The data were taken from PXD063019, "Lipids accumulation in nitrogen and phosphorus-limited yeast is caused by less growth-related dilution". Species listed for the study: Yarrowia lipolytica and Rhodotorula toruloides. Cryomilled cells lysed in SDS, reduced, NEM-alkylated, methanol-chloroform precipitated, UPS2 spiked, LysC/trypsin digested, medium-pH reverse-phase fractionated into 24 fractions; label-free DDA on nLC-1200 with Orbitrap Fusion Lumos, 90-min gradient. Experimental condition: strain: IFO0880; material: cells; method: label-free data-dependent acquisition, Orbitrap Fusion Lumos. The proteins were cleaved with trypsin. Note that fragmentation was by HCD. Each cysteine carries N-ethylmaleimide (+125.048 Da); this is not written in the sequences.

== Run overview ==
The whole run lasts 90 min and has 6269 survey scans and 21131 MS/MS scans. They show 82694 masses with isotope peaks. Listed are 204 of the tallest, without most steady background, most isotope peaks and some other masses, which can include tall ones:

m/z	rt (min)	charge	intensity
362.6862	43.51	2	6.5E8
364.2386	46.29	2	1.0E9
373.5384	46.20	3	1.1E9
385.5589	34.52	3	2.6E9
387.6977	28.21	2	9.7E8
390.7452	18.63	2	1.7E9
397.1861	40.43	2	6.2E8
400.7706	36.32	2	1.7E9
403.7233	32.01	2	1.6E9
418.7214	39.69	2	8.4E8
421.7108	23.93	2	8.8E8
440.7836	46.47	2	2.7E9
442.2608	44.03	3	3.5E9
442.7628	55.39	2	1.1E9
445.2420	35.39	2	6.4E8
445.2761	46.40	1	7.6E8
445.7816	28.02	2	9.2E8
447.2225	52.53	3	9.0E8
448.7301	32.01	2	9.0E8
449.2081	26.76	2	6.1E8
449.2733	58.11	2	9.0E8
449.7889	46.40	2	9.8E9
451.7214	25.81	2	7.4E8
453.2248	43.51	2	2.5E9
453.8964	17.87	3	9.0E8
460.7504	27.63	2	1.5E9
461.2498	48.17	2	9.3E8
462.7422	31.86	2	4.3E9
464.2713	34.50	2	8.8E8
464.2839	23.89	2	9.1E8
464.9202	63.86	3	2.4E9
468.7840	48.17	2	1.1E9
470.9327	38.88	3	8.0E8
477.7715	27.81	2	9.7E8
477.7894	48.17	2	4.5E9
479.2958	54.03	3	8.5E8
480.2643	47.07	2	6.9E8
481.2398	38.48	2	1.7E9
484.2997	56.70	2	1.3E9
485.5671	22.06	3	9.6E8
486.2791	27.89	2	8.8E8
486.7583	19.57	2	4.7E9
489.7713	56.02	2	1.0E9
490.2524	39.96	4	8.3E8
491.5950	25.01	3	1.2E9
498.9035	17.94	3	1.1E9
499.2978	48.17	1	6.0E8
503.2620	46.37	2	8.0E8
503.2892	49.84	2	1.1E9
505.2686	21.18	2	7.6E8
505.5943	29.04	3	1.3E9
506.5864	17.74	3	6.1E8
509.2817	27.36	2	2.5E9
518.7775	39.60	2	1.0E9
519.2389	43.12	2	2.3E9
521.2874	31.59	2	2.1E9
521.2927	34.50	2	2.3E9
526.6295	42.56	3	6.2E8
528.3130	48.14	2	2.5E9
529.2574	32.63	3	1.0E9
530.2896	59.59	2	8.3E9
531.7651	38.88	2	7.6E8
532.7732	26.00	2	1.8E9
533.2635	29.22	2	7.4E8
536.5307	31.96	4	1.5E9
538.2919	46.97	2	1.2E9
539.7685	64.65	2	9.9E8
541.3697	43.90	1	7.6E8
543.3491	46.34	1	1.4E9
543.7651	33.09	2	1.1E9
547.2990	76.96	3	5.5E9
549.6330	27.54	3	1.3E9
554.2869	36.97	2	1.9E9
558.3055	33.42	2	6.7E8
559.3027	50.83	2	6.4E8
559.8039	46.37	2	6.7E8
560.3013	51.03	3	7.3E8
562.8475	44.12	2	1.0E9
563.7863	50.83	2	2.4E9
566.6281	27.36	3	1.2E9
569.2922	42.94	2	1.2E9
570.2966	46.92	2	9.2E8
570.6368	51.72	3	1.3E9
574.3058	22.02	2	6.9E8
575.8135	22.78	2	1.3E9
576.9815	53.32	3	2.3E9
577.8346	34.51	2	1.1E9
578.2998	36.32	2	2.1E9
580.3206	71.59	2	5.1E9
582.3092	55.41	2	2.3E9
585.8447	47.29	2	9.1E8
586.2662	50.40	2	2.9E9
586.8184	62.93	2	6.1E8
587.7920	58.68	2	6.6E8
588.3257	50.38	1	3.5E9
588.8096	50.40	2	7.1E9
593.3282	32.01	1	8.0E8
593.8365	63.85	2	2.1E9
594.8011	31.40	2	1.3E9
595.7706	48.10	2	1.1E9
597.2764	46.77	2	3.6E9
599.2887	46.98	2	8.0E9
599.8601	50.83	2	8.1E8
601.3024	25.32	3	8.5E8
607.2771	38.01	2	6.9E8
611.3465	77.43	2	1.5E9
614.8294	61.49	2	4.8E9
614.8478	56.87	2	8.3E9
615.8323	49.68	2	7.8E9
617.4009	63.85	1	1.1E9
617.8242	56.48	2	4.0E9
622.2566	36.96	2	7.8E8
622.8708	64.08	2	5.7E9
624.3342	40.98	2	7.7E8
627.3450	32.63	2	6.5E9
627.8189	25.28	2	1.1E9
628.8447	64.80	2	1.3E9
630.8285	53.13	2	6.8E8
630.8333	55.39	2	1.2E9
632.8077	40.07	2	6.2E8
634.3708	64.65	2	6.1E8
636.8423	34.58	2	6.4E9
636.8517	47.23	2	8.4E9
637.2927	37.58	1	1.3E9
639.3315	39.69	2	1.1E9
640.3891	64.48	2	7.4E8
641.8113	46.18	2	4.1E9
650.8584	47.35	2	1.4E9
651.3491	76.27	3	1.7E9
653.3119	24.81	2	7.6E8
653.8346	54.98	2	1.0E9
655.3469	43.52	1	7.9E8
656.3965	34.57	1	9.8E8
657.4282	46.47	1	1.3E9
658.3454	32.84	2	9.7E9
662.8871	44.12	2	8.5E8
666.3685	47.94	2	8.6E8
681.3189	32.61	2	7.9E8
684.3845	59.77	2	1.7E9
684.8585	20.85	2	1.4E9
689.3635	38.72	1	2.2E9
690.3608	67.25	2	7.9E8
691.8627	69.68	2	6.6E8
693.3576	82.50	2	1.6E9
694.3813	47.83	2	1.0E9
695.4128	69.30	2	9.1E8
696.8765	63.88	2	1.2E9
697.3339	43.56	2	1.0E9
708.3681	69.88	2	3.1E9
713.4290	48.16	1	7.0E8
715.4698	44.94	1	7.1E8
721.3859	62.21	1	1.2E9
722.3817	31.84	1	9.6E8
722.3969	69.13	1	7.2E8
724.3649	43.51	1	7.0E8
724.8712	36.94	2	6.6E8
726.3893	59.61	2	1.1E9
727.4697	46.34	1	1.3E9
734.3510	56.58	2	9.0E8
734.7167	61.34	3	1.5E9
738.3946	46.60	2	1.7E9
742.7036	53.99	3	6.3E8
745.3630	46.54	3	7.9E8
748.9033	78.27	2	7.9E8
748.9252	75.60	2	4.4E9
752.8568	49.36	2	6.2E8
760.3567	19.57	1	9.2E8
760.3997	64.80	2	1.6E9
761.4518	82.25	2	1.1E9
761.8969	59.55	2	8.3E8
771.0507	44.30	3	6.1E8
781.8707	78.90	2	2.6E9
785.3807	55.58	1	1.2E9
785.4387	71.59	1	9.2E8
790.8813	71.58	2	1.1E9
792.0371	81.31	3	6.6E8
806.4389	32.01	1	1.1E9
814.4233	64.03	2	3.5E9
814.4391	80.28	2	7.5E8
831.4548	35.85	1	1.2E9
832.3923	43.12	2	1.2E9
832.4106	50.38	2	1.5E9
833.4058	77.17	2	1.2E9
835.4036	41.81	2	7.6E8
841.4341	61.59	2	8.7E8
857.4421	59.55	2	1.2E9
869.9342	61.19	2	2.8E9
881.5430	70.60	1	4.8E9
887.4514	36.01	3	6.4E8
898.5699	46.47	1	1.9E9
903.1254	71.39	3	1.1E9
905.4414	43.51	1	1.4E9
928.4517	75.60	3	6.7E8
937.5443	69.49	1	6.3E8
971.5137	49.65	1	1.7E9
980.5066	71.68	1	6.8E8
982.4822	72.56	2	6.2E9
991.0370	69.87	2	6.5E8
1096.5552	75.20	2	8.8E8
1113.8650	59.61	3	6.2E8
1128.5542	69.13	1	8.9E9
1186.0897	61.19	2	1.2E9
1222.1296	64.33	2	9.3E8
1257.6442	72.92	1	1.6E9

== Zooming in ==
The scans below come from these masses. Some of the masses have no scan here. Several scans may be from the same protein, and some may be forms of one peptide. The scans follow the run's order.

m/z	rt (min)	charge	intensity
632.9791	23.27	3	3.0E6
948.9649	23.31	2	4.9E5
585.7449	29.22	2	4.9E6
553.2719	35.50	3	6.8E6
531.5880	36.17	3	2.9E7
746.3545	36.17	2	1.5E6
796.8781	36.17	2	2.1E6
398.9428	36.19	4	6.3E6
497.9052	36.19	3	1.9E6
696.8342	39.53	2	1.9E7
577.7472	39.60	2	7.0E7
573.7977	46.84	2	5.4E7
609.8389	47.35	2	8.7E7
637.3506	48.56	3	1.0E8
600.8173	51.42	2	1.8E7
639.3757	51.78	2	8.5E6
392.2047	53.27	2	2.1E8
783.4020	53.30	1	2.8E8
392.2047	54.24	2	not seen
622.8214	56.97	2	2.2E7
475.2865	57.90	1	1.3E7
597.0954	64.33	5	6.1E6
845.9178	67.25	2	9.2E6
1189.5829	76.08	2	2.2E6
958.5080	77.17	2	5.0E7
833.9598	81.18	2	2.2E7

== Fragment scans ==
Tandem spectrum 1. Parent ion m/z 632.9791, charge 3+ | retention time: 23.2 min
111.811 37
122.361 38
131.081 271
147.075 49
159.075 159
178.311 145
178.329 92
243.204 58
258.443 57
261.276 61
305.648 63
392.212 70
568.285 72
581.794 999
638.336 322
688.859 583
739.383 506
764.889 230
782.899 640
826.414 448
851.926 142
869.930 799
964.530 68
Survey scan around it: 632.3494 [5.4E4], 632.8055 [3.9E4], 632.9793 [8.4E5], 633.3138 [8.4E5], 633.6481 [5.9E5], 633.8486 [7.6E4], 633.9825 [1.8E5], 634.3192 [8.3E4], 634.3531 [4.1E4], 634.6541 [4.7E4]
Fragment ions: 581.794 [y11²⁺], 869.930 [y17²⁺], 782.899 [y15²⁺], 688.859 [y13²⁺], 739.383 [y14²⁺], 826.414 [y16²⁺], 638.336 [y12²⁺], 131.081 [a2], 159.075 [b2]
Rank 1: SASSSTTLPTSTSSRPSSR (prob. 90%)
From: BY PROTMAP: gi|342321525|gb|EGU13458.1| Proteophosphoglycan ppg4 [Rhodotorula glutinis ATCC 204091] (FGENESH: predicted gene_8.318, A0A0K3CIX8)

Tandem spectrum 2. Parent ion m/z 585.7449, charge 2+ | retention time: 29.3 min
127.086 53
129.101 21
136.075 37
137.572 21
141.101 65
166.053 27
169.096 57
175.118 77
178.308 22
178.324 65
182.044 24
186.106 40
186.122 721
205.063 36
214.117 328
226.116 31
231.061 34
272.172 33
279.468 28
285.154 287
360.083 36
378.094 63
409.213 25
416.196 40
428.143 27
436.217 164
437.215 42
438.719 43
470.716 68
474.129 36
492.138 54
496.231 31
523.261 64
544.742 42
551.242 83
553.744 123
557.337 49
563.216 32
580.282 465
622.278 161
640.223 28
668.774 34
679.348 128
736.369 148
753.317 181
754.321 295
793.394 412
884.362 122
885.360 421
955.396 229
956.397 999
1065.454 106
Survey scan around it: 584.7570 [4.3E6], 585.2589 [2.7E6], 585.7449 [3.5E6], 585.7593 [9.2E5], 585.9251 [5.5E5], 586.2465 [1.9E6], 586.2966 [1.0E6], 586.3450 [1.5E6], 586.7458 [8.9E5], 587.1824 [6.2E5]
Fragment ions: 580.282 [y5], 793.394 [y8], 736.369 [y7], 679.348 [y6], 553.744 [prec-CH4SO²⁺], 175.118 [y1], 470.716 [y9²⁺], 523.261 [y4], 378.094 [b3], 492.138 [b5], 438.719 [y9-CH4SO²⁺], 360.083 [b3-H2O], 474.129 [b5-H2O], 231.061 [b2]
Rank 1: DDM(+15.99)GGVGSFNR (prob. 99%)
From: RHTO0S03e09516g1_1 (RHTO0S_03e09516g, A0A061ASW7)
Probably mixed in: NVAMMADSSSR [z=2] - 214.117 [b2], 285.154 [b3], 416.196 [b4], 551.242 [y5], 622.278 [y6], 753.317 [y7], 884.362 [y8], 955.396 [y9]

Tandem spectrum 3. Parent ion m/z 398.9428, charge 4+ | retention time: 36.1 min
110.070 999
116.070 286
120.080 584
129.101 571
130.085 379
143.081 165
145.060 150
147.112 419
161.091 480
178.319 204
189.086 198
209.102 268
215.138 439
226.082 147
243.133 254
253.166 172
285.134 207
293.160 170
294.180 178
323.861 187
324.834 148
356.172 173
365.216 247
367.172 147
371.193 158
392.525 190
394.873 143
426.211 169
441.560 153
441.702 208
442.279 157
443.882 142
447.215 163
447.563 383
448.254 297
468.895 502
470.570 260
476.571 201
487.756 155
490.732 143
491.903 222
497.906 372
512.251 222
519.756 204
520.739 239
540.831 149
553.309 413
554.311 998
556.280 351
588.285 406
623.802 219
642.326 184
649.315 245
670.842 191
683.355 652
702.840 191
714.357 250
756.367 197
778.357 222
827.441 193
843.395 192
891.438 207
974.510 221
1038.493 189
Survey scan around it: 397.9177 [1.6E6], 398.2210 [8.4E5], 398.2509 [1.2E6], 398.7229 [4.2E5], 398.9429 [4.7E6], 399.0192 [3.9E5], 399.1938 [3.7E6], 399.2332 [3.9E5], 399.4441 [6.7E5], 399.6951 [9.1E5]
Fragment ions: 110.070 [imm. H], 120.080 [imm. F], 129.101 [y1-H2O], 468.895 [y12³⁺], 161.091 [a2], 147.112 [y1], 588.285 [y9²⁺], 130.085 [y1-NH3], 497.906 [y13³⁺], 448.254 [y4-CH4SO], 714.357 [y6-CH4SO], 365.216 [y3], 649.315 [y5], 778.357 [y6], 512.251 [y4], 974.510 [y8-CH4SO], 623.802 [y10²⁺], 891.438 [y7], 519.756 [y8²⁺], 189.086 [b2], 827.441 [y7-CH4SO], 670.842 [y12-CH4SO²⁺], 702.840 [y12²⁺], 392.525 [y9³⁺], 1038.493 [y8], 294.180 [y2], 356.172 [internal-AHF], 487.756 [y8-CH4SO²⁺], 367.172 [internal-GTAH]
Rank 1: TSGTAHFLEHM(+15.99)AFK (prob. 99%)
From: mitochondrial processing peptidase (FGENESH: predicted gene_11.13, A0A0K3CR23)

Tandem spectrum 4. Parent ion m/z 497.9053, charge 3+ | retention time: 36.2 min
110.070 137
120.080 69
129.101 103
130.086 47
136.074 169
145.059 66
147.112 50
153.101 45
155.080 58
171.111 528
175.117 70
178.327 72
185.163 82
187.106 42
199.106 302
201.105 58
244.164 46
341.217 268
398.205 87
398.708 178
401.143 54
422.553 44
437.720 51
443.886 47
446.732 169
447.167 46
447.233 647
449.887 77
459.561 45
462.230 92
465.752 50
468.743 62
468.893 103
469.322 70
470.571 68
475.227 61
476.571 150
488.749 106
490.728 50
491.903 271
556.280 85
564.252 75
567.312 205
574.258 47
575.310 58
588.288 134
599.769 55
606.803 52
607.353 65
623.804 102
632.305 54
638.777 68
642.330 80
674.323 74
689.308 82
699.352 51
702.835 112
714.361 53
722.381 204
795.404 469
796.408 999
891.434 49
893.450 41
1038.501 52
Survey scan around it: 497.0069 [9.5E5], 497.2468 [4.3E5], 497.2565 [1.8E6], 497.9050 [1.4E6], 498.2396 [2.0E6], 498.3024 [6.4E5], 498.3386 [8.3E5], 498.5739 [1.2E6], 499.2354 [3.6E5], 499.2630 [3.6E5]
Relative to scan 3, the neutral mass is about 101.05 Da lighter. The two peak together, so the shorter may have broken off the longer in the ion source. Shared peaks include that scan's y1, y7, y8, y9²⁺, y10²⁺, y12²⁺ and y12³⁺.
Fragment ions: 491.903 [prec-H2O³⁺], 476.571 [prec-CH4SO³⁺], 110.070 [imm. H], 588.288 [y9²⁺], 702.835 [y12²⁺], 468.893 [y12³⁺], 129.101 [y1-H2O], 623.804 [y10²⁺], 642.330 [y11-CH4SO²⁺], 449.887 [y11³⁺], 564.252 [b10²⁺], 674.323 [y11²⁺], 120.080 [imm. F], 145.059 [b2], 599.769 [b11²⁺], 714.361 [b7], 1038.501 [y8], 490.728 [b9²⁺], 147.112 [y1], 891.434 [y7], 130.086 [y1-NH3]
Rank 1: SGTAHFLEHM(+15.99)AFK (prob. 95%)
From: mitochondrial processing peptidase (FGENESH: predicted gene_11.13, A0A0K3CR23)

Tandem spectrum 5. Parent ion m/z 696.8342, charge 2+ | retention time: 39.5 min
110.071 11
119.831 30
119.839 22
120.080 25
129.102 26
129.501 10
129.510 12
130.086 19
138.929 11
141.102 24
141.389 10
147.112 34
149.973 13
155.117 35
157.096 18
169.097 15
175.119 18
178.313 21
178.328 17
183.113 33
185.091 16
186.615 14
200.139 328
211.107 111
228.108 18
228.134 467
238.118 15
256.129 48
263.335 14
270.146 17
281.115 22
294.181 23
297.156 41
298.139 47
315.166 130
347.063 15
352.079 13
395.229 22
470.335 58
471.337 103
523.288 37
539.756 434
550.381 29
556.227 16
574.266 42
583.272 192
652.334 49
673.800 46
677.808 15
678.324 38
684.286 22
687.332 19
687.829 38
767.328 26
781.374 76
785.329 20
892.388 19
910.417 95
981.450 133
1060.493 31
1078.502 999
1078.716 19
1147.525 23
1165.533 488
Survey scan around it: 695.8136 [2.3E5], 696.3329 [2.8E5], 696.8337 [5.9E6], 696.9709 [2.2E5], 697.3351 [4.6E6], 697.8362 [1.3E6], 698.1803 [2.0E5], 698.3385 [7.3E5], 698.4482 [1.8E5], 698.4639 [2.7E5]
Fragment ions: 1078.502 [y9], 1165.533 [y10], 228.134 [b2], 539.756 [y9²⁺], 200.139 [a2], 583.272 [y10²⁺], 981.450 [y8], 315.166 [b3], 211.107 [b2-NH3], 910.417 [y7], 781.374 [y6], 652.334 [y5], 256.129 [internal-SPA], 298.139 [b3-NH3], 574.266 [y10-H2O²⁺], 297.156 [b3-H2O], 687.829 [prec-H2O²⁺], 523.288 [y4], 147.112 [y1], 1060.493 [y9-H2O], 129.102 [y1-H2O], 120.080 [imm. F], 141.102 [internal-PA-CO], 294.181 [y2], 1147.525 [y10-H2O], 684.286 [internal-PAEQ(+0.98)EQ], 395.229 [y3], 130.086 [y1-NH3], 157.096 [internal-SP-CO], 185.091 [internal-SP], 556.227 [internal-PAEQ(+0.98)E], 169.097 [internal-PA], 238.118 [internal-SPA-H2O]
Rank 1: NLSPAEQ(+0.98)EQTFK (prob. 99%)
From: Cytochrome c oxidase subunit IV (AAT19DRAFT_13628, A0A2T0AC31)

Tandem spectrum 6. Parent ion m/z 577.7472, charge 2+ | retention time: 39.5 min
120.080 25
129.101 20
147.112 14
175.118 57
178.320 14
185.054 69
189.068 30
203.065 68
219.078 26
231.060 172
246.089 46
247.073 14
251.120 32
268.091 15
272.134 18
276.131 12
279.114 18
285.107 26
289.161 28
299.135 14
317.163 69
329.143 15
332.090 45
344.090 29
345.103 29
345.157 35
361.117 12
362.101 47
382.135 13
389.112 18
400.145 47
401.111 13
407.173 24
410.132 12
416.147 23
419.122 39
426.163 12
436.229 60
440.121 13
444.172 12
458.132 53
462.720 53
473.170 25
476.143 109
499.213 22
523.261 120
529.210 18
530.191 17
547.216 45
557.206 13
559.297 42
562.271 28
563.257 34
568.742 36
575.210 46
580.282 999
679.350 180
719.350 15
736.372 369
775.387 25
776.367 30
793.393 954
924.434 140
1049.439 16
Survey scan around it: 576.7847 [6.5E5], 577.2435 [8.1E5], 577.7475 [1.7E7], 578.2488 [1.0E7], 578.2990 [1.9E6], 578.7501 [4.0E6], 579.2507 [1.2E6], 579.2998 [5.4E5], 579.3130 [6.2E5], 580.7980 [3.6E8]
Compared with scan 2, the neutral mass is about 16.00 Da lighter. Recurring here: scan 2's b2, y1, y4, y5, y6, y7 and y8. Shifted by that mass, divided by the ion's charge: scan 2's b3 to 362.101, b5 to 476.143, y9²⁺ to 462.720.
Fragment ions: 580.282 [y5], 793.393 [y8], 736.372 [y7], 679.350 [y6], 231.060 [b2], 924.434 [y9], 523.261 [y4], 476.143 [b5], 203.065 [a2], 436.229 [y3], 175.118 [y1], 458.132 [b5-H2O], 462.720 [y9²⁺], 362.101 [b3], 246.089 [internal-MGG], 575.210 [b6], 547.216 [a6], 419.122 [b4], 568.742 [prec-H2O²⁺], 345.157 [internal-MGGV], 563.257 [y5-NH3], 189.068 [internal-MG], 776.367 [y8-NH3], 344.090 [b3-H2O], 289.161 [y2], 562.271 [y5-H2O], 219.078 [internal-DM-CO], 120.080 [imm. F], 775.387 [y8-H2O], 272.134 [y2-NH3], 719.350 [y7-NH3], 247.073 [internal-DM], 557.206 [b6-H2O], 401.111 [b4-H2O], 361.117 [internal-DMGG]
Rank 1: DDMGGVGSFNR (prob. 99%)
From: RHTO0S03e09516g1_1 (RHTO0S_03e09516g, A0A061ASW7)

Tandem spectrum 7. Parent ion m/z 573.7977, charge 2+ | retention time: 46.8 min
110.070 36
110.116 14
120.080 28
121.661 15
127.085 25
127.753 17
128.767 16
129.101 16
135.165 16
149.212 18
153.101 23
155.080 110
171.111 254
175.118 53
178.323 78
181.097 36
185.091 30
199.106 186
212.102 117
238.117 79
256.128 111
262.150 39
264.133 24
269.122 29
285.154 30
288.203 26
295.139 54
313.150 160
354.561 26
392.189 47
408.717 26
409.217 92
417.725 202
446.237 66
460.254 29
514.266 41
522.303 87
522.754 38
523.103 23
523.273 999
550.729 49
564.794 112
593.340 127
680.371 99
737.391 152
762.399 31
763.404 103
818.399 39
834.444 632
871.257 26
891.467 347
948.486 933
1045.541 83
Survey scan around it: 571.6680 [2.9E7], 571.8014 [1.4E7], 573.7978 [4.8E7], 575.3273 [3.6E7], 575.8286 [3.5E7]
Fragment ions: 523.273 [y11²⁺], 948.486 [y10], 834.444 [y8], 891.467 [y9], 171.111 [a2], 417.725 [y8²⁺], 199.106 [b2], 313.150 [b4], 737.391 [y7], 593.340 [y5], 212.102 [internal-PGG], 564.794 [prec-H2O²⁺], 256.128 [b3], 155.080 [internal-PG], 680.371 [y6], 409.217 [y3], 522.303 [y4], 1045.541 [y11], 238.117 [b3-H2O], 446.237 [y9²⁺], 295.139 [b4-H2O], 175.118 [y1], 392.189 [b5-H2O], 514.266 [y11-H2O²⁺], 262.150 [y2], 181.097 [b2-H2O], 285.154 [a4], 269.122 [internal-GGPG], 120.080 [imm. F], 408.717 [y8-H2O²⁺], 127.085 [internal-PG-CO]
Rank 1: TPGGPGSALFSR (prob. 99%)
From: Uncharacterized protein (FGENESH: predicted gene_2.336, A0A0K3CDS5)

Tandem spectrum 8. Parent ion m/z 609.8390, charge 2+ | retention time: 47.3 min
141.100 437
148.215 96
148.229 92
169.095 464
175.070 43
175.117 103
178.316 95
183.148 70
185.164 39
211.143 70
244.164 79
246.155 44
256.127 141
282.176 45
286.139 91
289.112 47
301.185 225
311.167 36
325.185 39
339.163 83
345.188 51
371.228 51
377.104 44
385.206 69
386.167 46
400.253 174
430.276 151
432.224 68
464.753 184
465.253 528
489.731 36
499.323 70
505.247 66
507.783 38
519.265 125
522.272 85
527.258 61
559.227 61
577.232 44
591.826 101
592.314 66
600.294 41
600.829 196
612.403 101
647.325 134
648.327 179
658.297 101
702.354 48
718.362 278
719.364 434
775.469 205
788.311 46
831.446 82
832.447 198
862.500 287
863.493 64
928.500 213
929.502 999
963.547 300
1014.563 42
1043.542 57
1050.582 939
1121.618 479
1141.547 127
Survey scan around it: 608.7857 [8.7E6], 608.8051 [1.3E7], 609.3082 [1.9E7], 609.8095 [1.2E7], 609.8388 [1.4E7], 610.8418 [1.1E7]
Fragment ions: 1050.582 [y10], 1121.618 [y11], 169.095 [b2], 141.100 [a2], 963.547 [y9], 862.500 [y8], 301.185 [y3], 775.469 [y7], 600.829 [prec-H2O²⁺], 400.253 [y4], 256.127 [b3], 612.403 [y6], 339.163 [b4-H2O], 244.164 [y2], 499.323 [y5]
Rank 1: PASTSYLVVGPK (prob. 99%)
From: ribonuclease Z (AAT19DRAFT_9446, A0A2T0A267)

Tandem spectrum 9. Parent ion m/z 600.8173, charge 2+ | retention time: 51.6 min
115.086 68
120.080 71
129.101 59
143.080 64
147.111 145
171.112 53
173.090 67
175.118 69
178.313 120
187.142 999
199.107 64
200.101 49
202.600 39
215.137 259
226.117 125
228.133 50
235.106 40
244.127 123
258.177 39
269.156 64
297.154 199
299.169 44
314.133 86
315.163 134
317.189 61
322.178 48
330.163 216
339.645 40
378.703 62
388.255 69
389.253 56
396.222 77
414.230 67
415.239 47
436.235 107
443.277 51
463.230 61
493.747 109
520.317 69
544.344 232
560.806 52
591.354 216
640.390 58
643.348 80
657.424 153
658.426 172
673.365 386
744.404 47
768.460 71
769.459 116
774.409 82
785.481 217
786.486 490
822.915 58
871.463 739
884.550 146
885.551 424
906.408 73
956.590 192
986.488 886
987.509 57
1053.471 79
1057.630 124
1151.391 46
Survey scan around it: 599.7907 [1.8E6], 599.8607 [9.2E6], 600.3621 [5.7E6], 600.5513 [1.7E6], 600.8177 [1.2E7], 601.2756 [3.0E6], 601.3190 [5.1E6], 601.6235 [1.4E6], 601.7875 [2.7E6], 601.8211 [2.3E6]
Fragment ions: 187.142 [a2], 986.488 [y10], 871.463 [y9], 673.365 [y7], 215.137 [b2], 330.163 [b3], 147.111 [y1], 315.163 [y4-NH3], 493.747 [y10²⁺], 436.235 [y9²⁺], 314.133 [internal-DPT], 774.409 [y8], 199.107 [internal-PT], 378.703 [y8-H2O²⁺], 463.230 [y5], 129.101 [y1-H2O], 171.112 [internal-PT-CO]
Rank 1: TIDPTPLMGGAK (prob. 95%)
From: tRNA (adenine(58)-N(1))-methyltransferase catalytic subunit TRM61 (FGENESH: predicted gene_15.177, A0A0K3CRD0)
Probably mixed in: AATAVQLGVAAVK [z=2] - 143.080 [b2], 244.127 [b3], 414.230 [b5], 544.344 [y6], 657.424 [y7], 785.481 [y8], 884.550 [y9]

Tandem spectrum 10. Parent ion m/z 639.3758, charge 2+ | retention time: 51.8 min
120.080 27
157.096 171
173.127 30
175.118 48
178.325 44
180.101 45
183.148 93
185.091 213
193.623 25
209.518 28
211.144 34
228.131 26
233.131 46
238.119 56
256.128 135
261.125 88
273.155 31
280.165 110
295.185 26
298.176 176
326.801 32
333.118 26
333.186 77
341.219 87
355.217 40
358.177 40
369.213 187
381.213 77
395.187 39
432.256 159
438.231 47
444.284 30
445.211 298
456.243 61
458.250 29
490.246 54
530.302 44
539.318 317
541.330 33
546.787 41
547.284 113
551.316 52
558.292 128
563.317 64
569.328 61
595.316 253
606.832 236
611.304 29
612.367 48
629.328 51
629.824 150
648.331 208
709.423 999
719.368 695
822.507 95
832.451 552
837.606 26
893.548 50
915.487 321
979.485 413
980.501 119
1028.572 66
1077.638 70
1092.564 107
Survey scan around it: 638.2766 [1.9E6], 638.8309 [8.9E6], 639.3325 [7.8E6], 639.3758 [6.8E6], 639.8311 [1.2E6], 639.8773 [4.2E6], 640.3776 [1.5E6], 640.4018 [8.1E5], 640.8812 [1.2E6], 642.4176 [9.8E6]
Fragment ions: 709.423 [y7], 539.318 [y11²⁺], 369.213 [internal-PSAL], 298.176 [b3], 256.128 [internal-PSA], 280.165 [b3-H2O], 822.507 [y8], 1077.638 [y11], 563.317 [internal-PSALPP], 569.328 [b6], 456.243 [b5], 238.119 [internal-PSA-H2O], 551.316 [b6-H2O], 893.548 [y9], 612.367 [y6], 438.231 [b5-H2O], 355.217 [y7²⁺], 541.330 [a6], 444.284 [y4], 173.127 [a2]
Rank 1: LSPSALPPAPTVK (prob. 99%)
From: Amine oxidase domain-containing protein (FGENESH: predicted gene_8.217, A0A0K3CMU5)
Probably mixed in: SPIM(+15.99)IATDVASR [z=2] - 175.118 [y1], 185.091 [b2], 333.186 [y3], 432.256 [y4], 445.211 [b4], 547.284 [y5], 558.292 [b5], 629.328 [b6], 648.331 [y6], 719.368 [y7], 832.451 [y8], 979.485 [y9], 1092.564 [y10]

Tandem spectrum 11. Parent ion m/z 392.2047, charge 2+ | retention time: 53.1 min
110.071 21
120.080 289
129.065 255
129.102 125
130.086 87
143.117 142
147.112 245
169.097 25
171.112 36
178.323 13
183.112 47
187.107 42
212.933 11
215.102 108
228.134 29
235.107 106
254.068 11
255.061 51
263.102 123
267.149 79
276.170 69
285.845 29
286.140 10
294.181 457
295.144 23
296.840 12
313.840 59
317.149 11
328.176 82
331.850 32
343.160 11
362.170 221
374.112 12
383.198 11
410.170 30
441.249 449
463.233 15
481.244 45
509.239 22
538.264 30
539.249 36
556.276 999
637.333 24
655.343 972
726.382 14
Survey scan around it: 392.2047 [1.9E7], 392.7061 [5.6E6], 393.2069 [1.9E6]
Fragment ions: 556.276 [y4], 655.343 [y5], 294.181 [y2], 441.249 [y3], 120.080 [imm. F], 129.065 [b2], 147.112 [y1], 362.170 [internal-VDF], 143.117 [internal-AV-CO], 129.102 [y1-H2O], 263.102 [internal-DF], 215.102 [internal-VD], 235.107 [internal-DF-CO], 130.086 [y1-NH3], 328.176 [y5²⁺], 267.149 [internal-FF-CO], 276.170 [y2-H2O], 187.107 [internal-VD-CO], 171.112 [internal-AV], 539.249 [y4-NH3], 410.170 [internal-DFF], 538.264 [y4-H2O], 228.134 [b3], 637.333 [y5-H2O], 295.144 [internal-FF], 509.239 [internal-VDFF], 726.382 [y6], 343.160 [b4], 383.198 [prec-H2O²⁺], 286.140 [internal-AVD]
Rank 1: GAVDFFK (prob. 99%)
From: Saccharopine dehydrogenase [NAD(+), L-lysine-forming] (RHTO0S_08e01002g, A0A061B1M7)

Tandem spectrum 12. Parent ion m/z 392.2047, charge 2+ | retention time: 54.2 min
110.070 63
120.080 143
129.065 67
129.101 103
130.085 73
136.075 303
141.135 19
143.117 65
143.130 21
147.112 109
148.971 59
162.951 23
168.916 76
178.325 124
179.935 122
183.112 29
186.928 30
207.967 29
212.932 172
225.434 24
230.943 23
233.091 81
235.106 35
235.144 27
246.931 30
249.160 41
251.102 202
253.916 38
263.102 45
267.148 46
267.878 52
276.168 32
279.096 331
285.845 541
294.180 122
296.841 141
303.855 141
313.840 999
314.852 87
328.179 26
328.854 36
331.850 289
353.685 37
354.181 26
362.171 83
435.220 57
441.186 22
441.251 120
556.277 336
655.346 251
The same precursor as scan 11. The peaks in common include that scan's b2, y1, y2, y3, y4, y5 and y5²⁺.
Fragment ions: 556.277 [y4], 655.346 [y5], 120.080 [imm. F], 294.180 [y2], 441.251 [y3], 147.112 [y1], 129.101 [y1-H2O], 362.171 [internal-VDF], 130.085 [y1-NH3], 129.065 [b2], 276.168 [y2-H2O], 328.179 [y5²⁺]
Rank 1: GAVDFFK (prob. 98%)
From: Saccharopine dehydrogenase [NAD(+), L-lysine-forming] (RHTO0S_08e01002g, A0A061B1M7)

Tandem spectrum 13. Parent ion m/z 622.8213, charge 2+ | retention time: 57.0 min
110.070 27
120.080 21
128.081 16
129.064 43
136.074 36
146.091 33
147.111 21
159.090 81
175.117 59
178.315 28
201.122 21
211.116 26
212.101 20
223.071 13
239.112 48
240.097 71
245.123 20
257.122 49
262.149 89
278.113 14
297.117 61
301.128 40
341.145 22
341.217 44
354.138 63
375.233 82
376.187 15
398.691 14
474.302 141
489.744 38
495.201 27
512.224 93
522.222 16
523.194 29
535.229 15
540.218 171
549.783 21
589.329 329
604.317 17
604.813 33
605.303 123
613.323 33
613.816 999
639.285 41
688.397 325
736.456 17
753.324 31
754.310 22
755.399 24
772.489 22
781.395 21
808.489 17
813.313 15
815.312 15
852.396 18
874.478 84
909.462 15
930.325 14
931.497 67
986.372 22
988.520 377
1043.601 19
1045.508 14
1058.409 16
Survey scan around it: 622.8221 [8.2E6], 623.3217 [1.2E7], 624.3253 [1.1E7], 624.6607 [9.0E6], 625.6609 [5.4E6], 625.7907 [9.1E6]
Fragment ions: 613.816 [prec-H2O²⁺], 988.520 [y9], 589.329 [y5], 688.397 [y6], 540.218 [b5-NH3], 474.302 [y4], 262.149 [y2], 874.478 [y7], 375.233 [y3], 159.090 [imm. W], 240.097 [b2-NH3], 931.497 [y8], 354.138 [b4-NH3], 297.117 [b3-NH3], 175.117 [y1], 257.122 [b2], 239.112 [b2-H2O], 639.285 [b6-NH3], 301.128 [internal-GGW], 753.324 [b7-H2O], 754.310 [b7-NH3], 201.122 [internal-IS], 549.783 [y10-H2O²⁺], 245.123 [y2-NH3], 852.396 [b8-H2O]
Rank 1: QQGGWVDVISR (prob. 99%)
From: Saccharopine dehydrogenase [NAD(+), L-lysine-forming] (RHTO0S_08e01002g, A0A061B1M7)

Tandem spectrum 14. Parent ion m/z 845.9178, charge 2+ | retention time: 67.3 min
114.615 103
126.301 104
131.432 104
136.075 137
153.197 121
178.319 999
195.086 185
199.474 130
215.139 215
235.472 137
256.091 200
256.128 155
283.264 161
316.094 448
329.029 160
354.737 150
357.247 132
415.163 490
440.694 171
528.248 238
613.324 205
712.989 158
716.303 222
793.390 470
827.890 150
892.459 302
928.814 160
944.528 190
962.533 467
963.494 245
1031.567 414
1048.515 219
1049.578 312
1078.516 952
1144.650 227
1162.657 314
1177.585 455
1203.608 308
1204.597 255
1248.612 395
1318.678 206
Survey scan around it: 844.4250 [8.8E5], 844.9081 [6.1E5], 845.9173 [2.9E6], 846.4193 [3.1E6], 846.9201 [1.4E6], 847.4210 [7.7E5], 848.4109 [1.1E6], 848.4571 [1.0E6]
Fragment ions: 1078.516 [y10], 793.390 [y7], 1177.585 [y11], 1248.612 [y12], 892.459 [y8], 963.494 [y9], 215.139 [a2], 613.324 [b6]
Rank 1: EIEAAVDAVTTADVMR (prob. 90%)
From: mitochondrial processing peptidase (FGENESH: predicted gene_11.13, A0A0K3CR23)

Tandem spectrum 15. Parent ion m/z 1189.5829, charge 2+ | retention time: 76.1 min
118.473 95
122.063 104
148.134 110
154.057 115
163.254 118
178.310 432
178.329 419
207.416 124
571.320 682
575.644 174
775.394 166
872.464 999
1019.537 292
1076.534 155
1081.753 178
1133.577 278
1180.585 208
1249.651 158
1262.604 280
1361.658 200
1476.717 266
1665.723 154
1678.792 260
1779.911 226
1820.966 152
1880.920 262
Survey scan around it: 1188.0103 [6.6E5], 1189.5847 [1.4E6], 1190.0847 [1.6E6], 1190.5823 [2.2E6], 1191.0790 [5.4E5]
Fragment ions: 872.464 [y8], 571.320 [y5], 1019.537 [y9], 1262.604 [y11], 1133.577 [y10], 1476.717 [y13], 1880.920 [y17], 1678.792 [y15], 1180.585 [prec-H2O²⁺], 1361.658 [y12], 775.394 [y7]
Rank 1: AAGGQLTTTTDVENFPGFPEGIR (prob. 90%)
From: Thioredoxin reductase (AAT19DRAFT_9688, A0A2T0A2V4)

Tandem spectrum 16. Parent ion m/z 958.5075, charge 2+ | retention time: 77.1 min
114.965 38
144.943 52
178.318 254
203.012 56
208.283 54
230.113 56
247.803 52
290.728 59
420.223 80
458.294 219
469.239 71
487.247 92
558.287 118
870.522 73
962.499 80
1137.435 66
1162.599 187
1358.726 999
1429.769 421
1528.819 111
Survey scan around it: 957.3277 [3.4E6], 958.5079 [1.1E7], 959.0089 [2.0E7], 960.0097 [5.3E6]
Fragment ions: 1358.726 [y12], 1429.769 [y13], 1162.599 [y10], 558.287 [b6], 1528.819 [y14], 487.247 [b5], 420.223 [y3], 962.499 [y8], 469.239 [b5-H2O], 230.113 [internal-TQ]
Rank 1: ASTQVAPVSLSNIEVSWK (prob. 90%)
From: Cytochrome c oxidase subunit IV (AAT19DRAFT_13628, A0A2T0AC31)

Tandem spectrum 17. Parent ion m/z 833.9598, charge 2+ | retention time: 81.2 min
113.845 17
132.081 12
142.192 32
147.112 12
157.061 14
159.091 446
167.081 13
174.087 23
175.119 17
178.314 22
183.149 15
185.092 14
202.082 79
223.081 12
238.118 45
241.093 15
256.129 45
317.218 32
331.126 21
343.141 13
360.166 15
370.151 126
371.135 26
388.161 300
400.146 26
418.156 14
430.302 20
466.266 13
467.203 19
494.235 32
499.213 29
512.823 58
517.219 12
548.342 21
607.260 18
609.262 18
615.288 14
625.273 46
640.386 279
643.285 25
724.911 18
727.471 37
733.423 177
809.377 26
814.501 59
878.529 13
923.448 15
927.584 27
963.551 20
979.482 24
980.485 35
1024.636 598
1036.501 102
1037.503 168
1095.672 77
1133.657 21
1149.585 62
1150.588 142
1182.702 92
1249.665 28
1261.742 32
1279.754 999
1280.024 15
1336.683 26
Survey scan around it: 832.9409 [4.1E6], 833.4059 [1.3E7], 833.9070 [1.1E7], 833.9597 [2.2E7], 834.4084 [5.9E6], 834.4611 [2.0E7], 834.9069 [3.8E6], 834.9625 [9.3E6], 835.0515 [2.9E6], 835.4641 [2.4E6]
Fragment ions: 1279.754 [y13], 1024.636 [y10], 159.091 [imm. W], 388.161 [b3], 640.386 [y13²⁺], 733.423 [y14²⁺], 370.151 [b3-H2O], 1182.702 [y12], 202.082 [b2], 1095.672 [y11], 814.501 [y8], 512.823 [y10²⁺], 625.273 [b6-H2O], 238.118 [internal-PSA-H2O], 256.129 [internal-PSA], 727.471 [y7], 317.218 [y3], 1261.742 [y13-H2O], 927.584 [y9], 371.135 [b3-NH3], 643.285 [b6], 174.087 [a2], 548.342 [y11²⁺], 430.302 [y4], 467.203 [b4-H2O], 724.911 [y14-NH3²⁺], 360.166 [a3], 185.092 [internal-PS], 615.288 [a6], 466.266 [internal-PSAPL], 167.081 [internal-PS-H2O], 147.112 [y1]
Rank 1: NSWPSAPLSSPIIGLK (prob. 99%)
From: Saccharopine dehydrogenase [NAD(+), L-lysine-forming] (RHTO0S_08e01002g, A0A061B1M7)

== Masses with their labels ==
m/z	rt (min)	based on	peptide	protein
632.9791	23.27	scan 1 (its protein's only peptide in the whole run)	SASSSTTLPTSTSSRPSSR	BY PROTMAP: gi|342321525|gb|EGU13458.1| Proteophosphoglycan ppg4 [Rhodotorula glutinis ATCC 204091] (A0A0K3CIX8) (rests on one peptide)
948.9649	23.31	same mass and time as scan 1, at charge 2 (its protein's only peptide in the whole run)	SASSSTTLPTSTSSRPSSR	BY PROTMAP: gi|342321525|gb|EGU13458.1| Proteophosphoglycan ppg4 [Rhodotorula glutinis ATCC 204091] (A0A0K3CIX8) (rests on one peptide)
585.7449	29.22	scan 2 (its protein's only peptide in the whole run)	DDM(+15.99)GGVGSFNR	RHTO0S03e09516g1_1 (A0A061ASW7) (rests on one peptide)
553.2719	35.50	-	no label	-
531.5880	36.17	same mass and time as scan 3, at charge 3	TSGTAHFLEHM(+15.99)AFK	mitochondrial processing peptidase (A0A0K3CR23)
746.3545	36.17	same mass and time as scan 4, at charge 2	SGTAHFLEHM(+15.99)AFK	mitochondrial processing peptidase (A0A0K3CR23)
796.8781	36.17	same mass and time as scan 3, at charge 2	TSGTAHFLEHM(+15.99)AFK	mitochondrial processing peptidase (A0A0K3CR23)
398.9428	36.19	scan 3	TSGTAHFLEHM(+15.99)AFK	mitochondrial processing peptidase (A0A0K3CR23)
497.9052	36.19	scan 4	SGTAHFLEHM(+15.99)AFK	mitochondrial processing peptidase (A0A0K3CR23)
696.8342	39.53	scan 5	NLSPAEQ(+0.98)EQTFK	Cytochrome c oxidase subunit IV (A0A2T0AC31)
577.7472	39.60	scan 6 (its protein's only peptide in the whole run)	DDMGGVGSFNR	RHTO0S03e09516g1_1 (A0A061ASW7) (rests on one peptide)
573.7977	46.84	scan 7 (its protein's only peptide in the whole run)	TPGGPGSALFSR	Uncharacterized protein (A0A0K3CDS5) (rests on one peptide)
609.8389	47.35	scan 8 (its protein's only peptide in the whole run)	PASTSYLVVGPK	ribonuclease Z (A0A2T0A267) (rests on one peptide)
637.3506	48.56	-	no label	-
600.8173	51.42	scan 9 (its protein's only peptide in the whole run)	TIDPTPLMGGAK	tRNA (adenine(58)-N(1))-methyltransferase catalytic subunit TRM61 (A0A0K3CRD0) (rests on one peptide)
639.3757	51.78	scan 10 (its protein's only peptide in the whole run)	LSPSALPPAPTVK	Amine oxidase domain-containing protein (A0A0K3CMU5) (rests on one peptide)
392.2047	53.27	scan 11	GAVDFFK	Saccharopine dehydrogenase [NAD(+), L-lysine-forming] (A0A061B1M7)
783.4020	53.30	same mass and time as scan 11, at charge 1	GAVDFFK	Saccharopine dehydrogenase [NAD(+), L-lysine-forming] (A0A061B1M7)
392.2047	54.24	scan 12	GAVDFFK	Saccharopine dehydrogenase [NAD(+), L-lysine-forming] (A0A061B1M7)
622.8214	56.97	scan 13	QQGGWVDVISR	Saccharopine dehydrogenase [NAD(+), L-lysine-forming] (A0A061B1M7)
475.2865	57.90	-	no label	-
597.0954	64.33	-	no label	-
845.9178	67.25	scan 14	EIEAAVDAVTTADVMR	mitochondrial processing peptidase (A0A0K3CR23)
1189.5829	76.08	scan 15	AAGGQLTTTTDVENFPGFPEGIR	Thioredoxin reductase (A0A2T0A2V4)
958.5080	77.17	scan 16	ASTQVAPVSLSNIEVSWK	Cytochrome c oxidase subunit IV (A0A2T0AC31)
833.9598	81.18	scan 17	NSWPSAPLSSPIIGLK	Saccharopine dehydrogenase [NAD(+), L-lysine-forming] (A0A061B1M7)

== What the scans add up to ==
- Scans 3, 4 and 14: 3 peptides of mitochondrial processing peptidase (FGENESH: predicted gene_11.13, A0A0K3CR23). These scans cover residues 69-82 and 415-430 of its 467 residues.
- Scans 5 and 16: 2 peptides of Cytochrome c oxidase subunit IV (AAT19DRAFT_13628, A0A2T0AC31). These scans cover residues 19-48 of its 155 residues.
- Scans 11, 12, 13 and 17: 3 peptides of Saccharopine dehydrogenase [NAD(+), L-lysine-forming] (RHTO0S_08e01002g, A0A061B1M7). These scans cover residues 62-77, 100-110 and 211-217 of its 398 residues.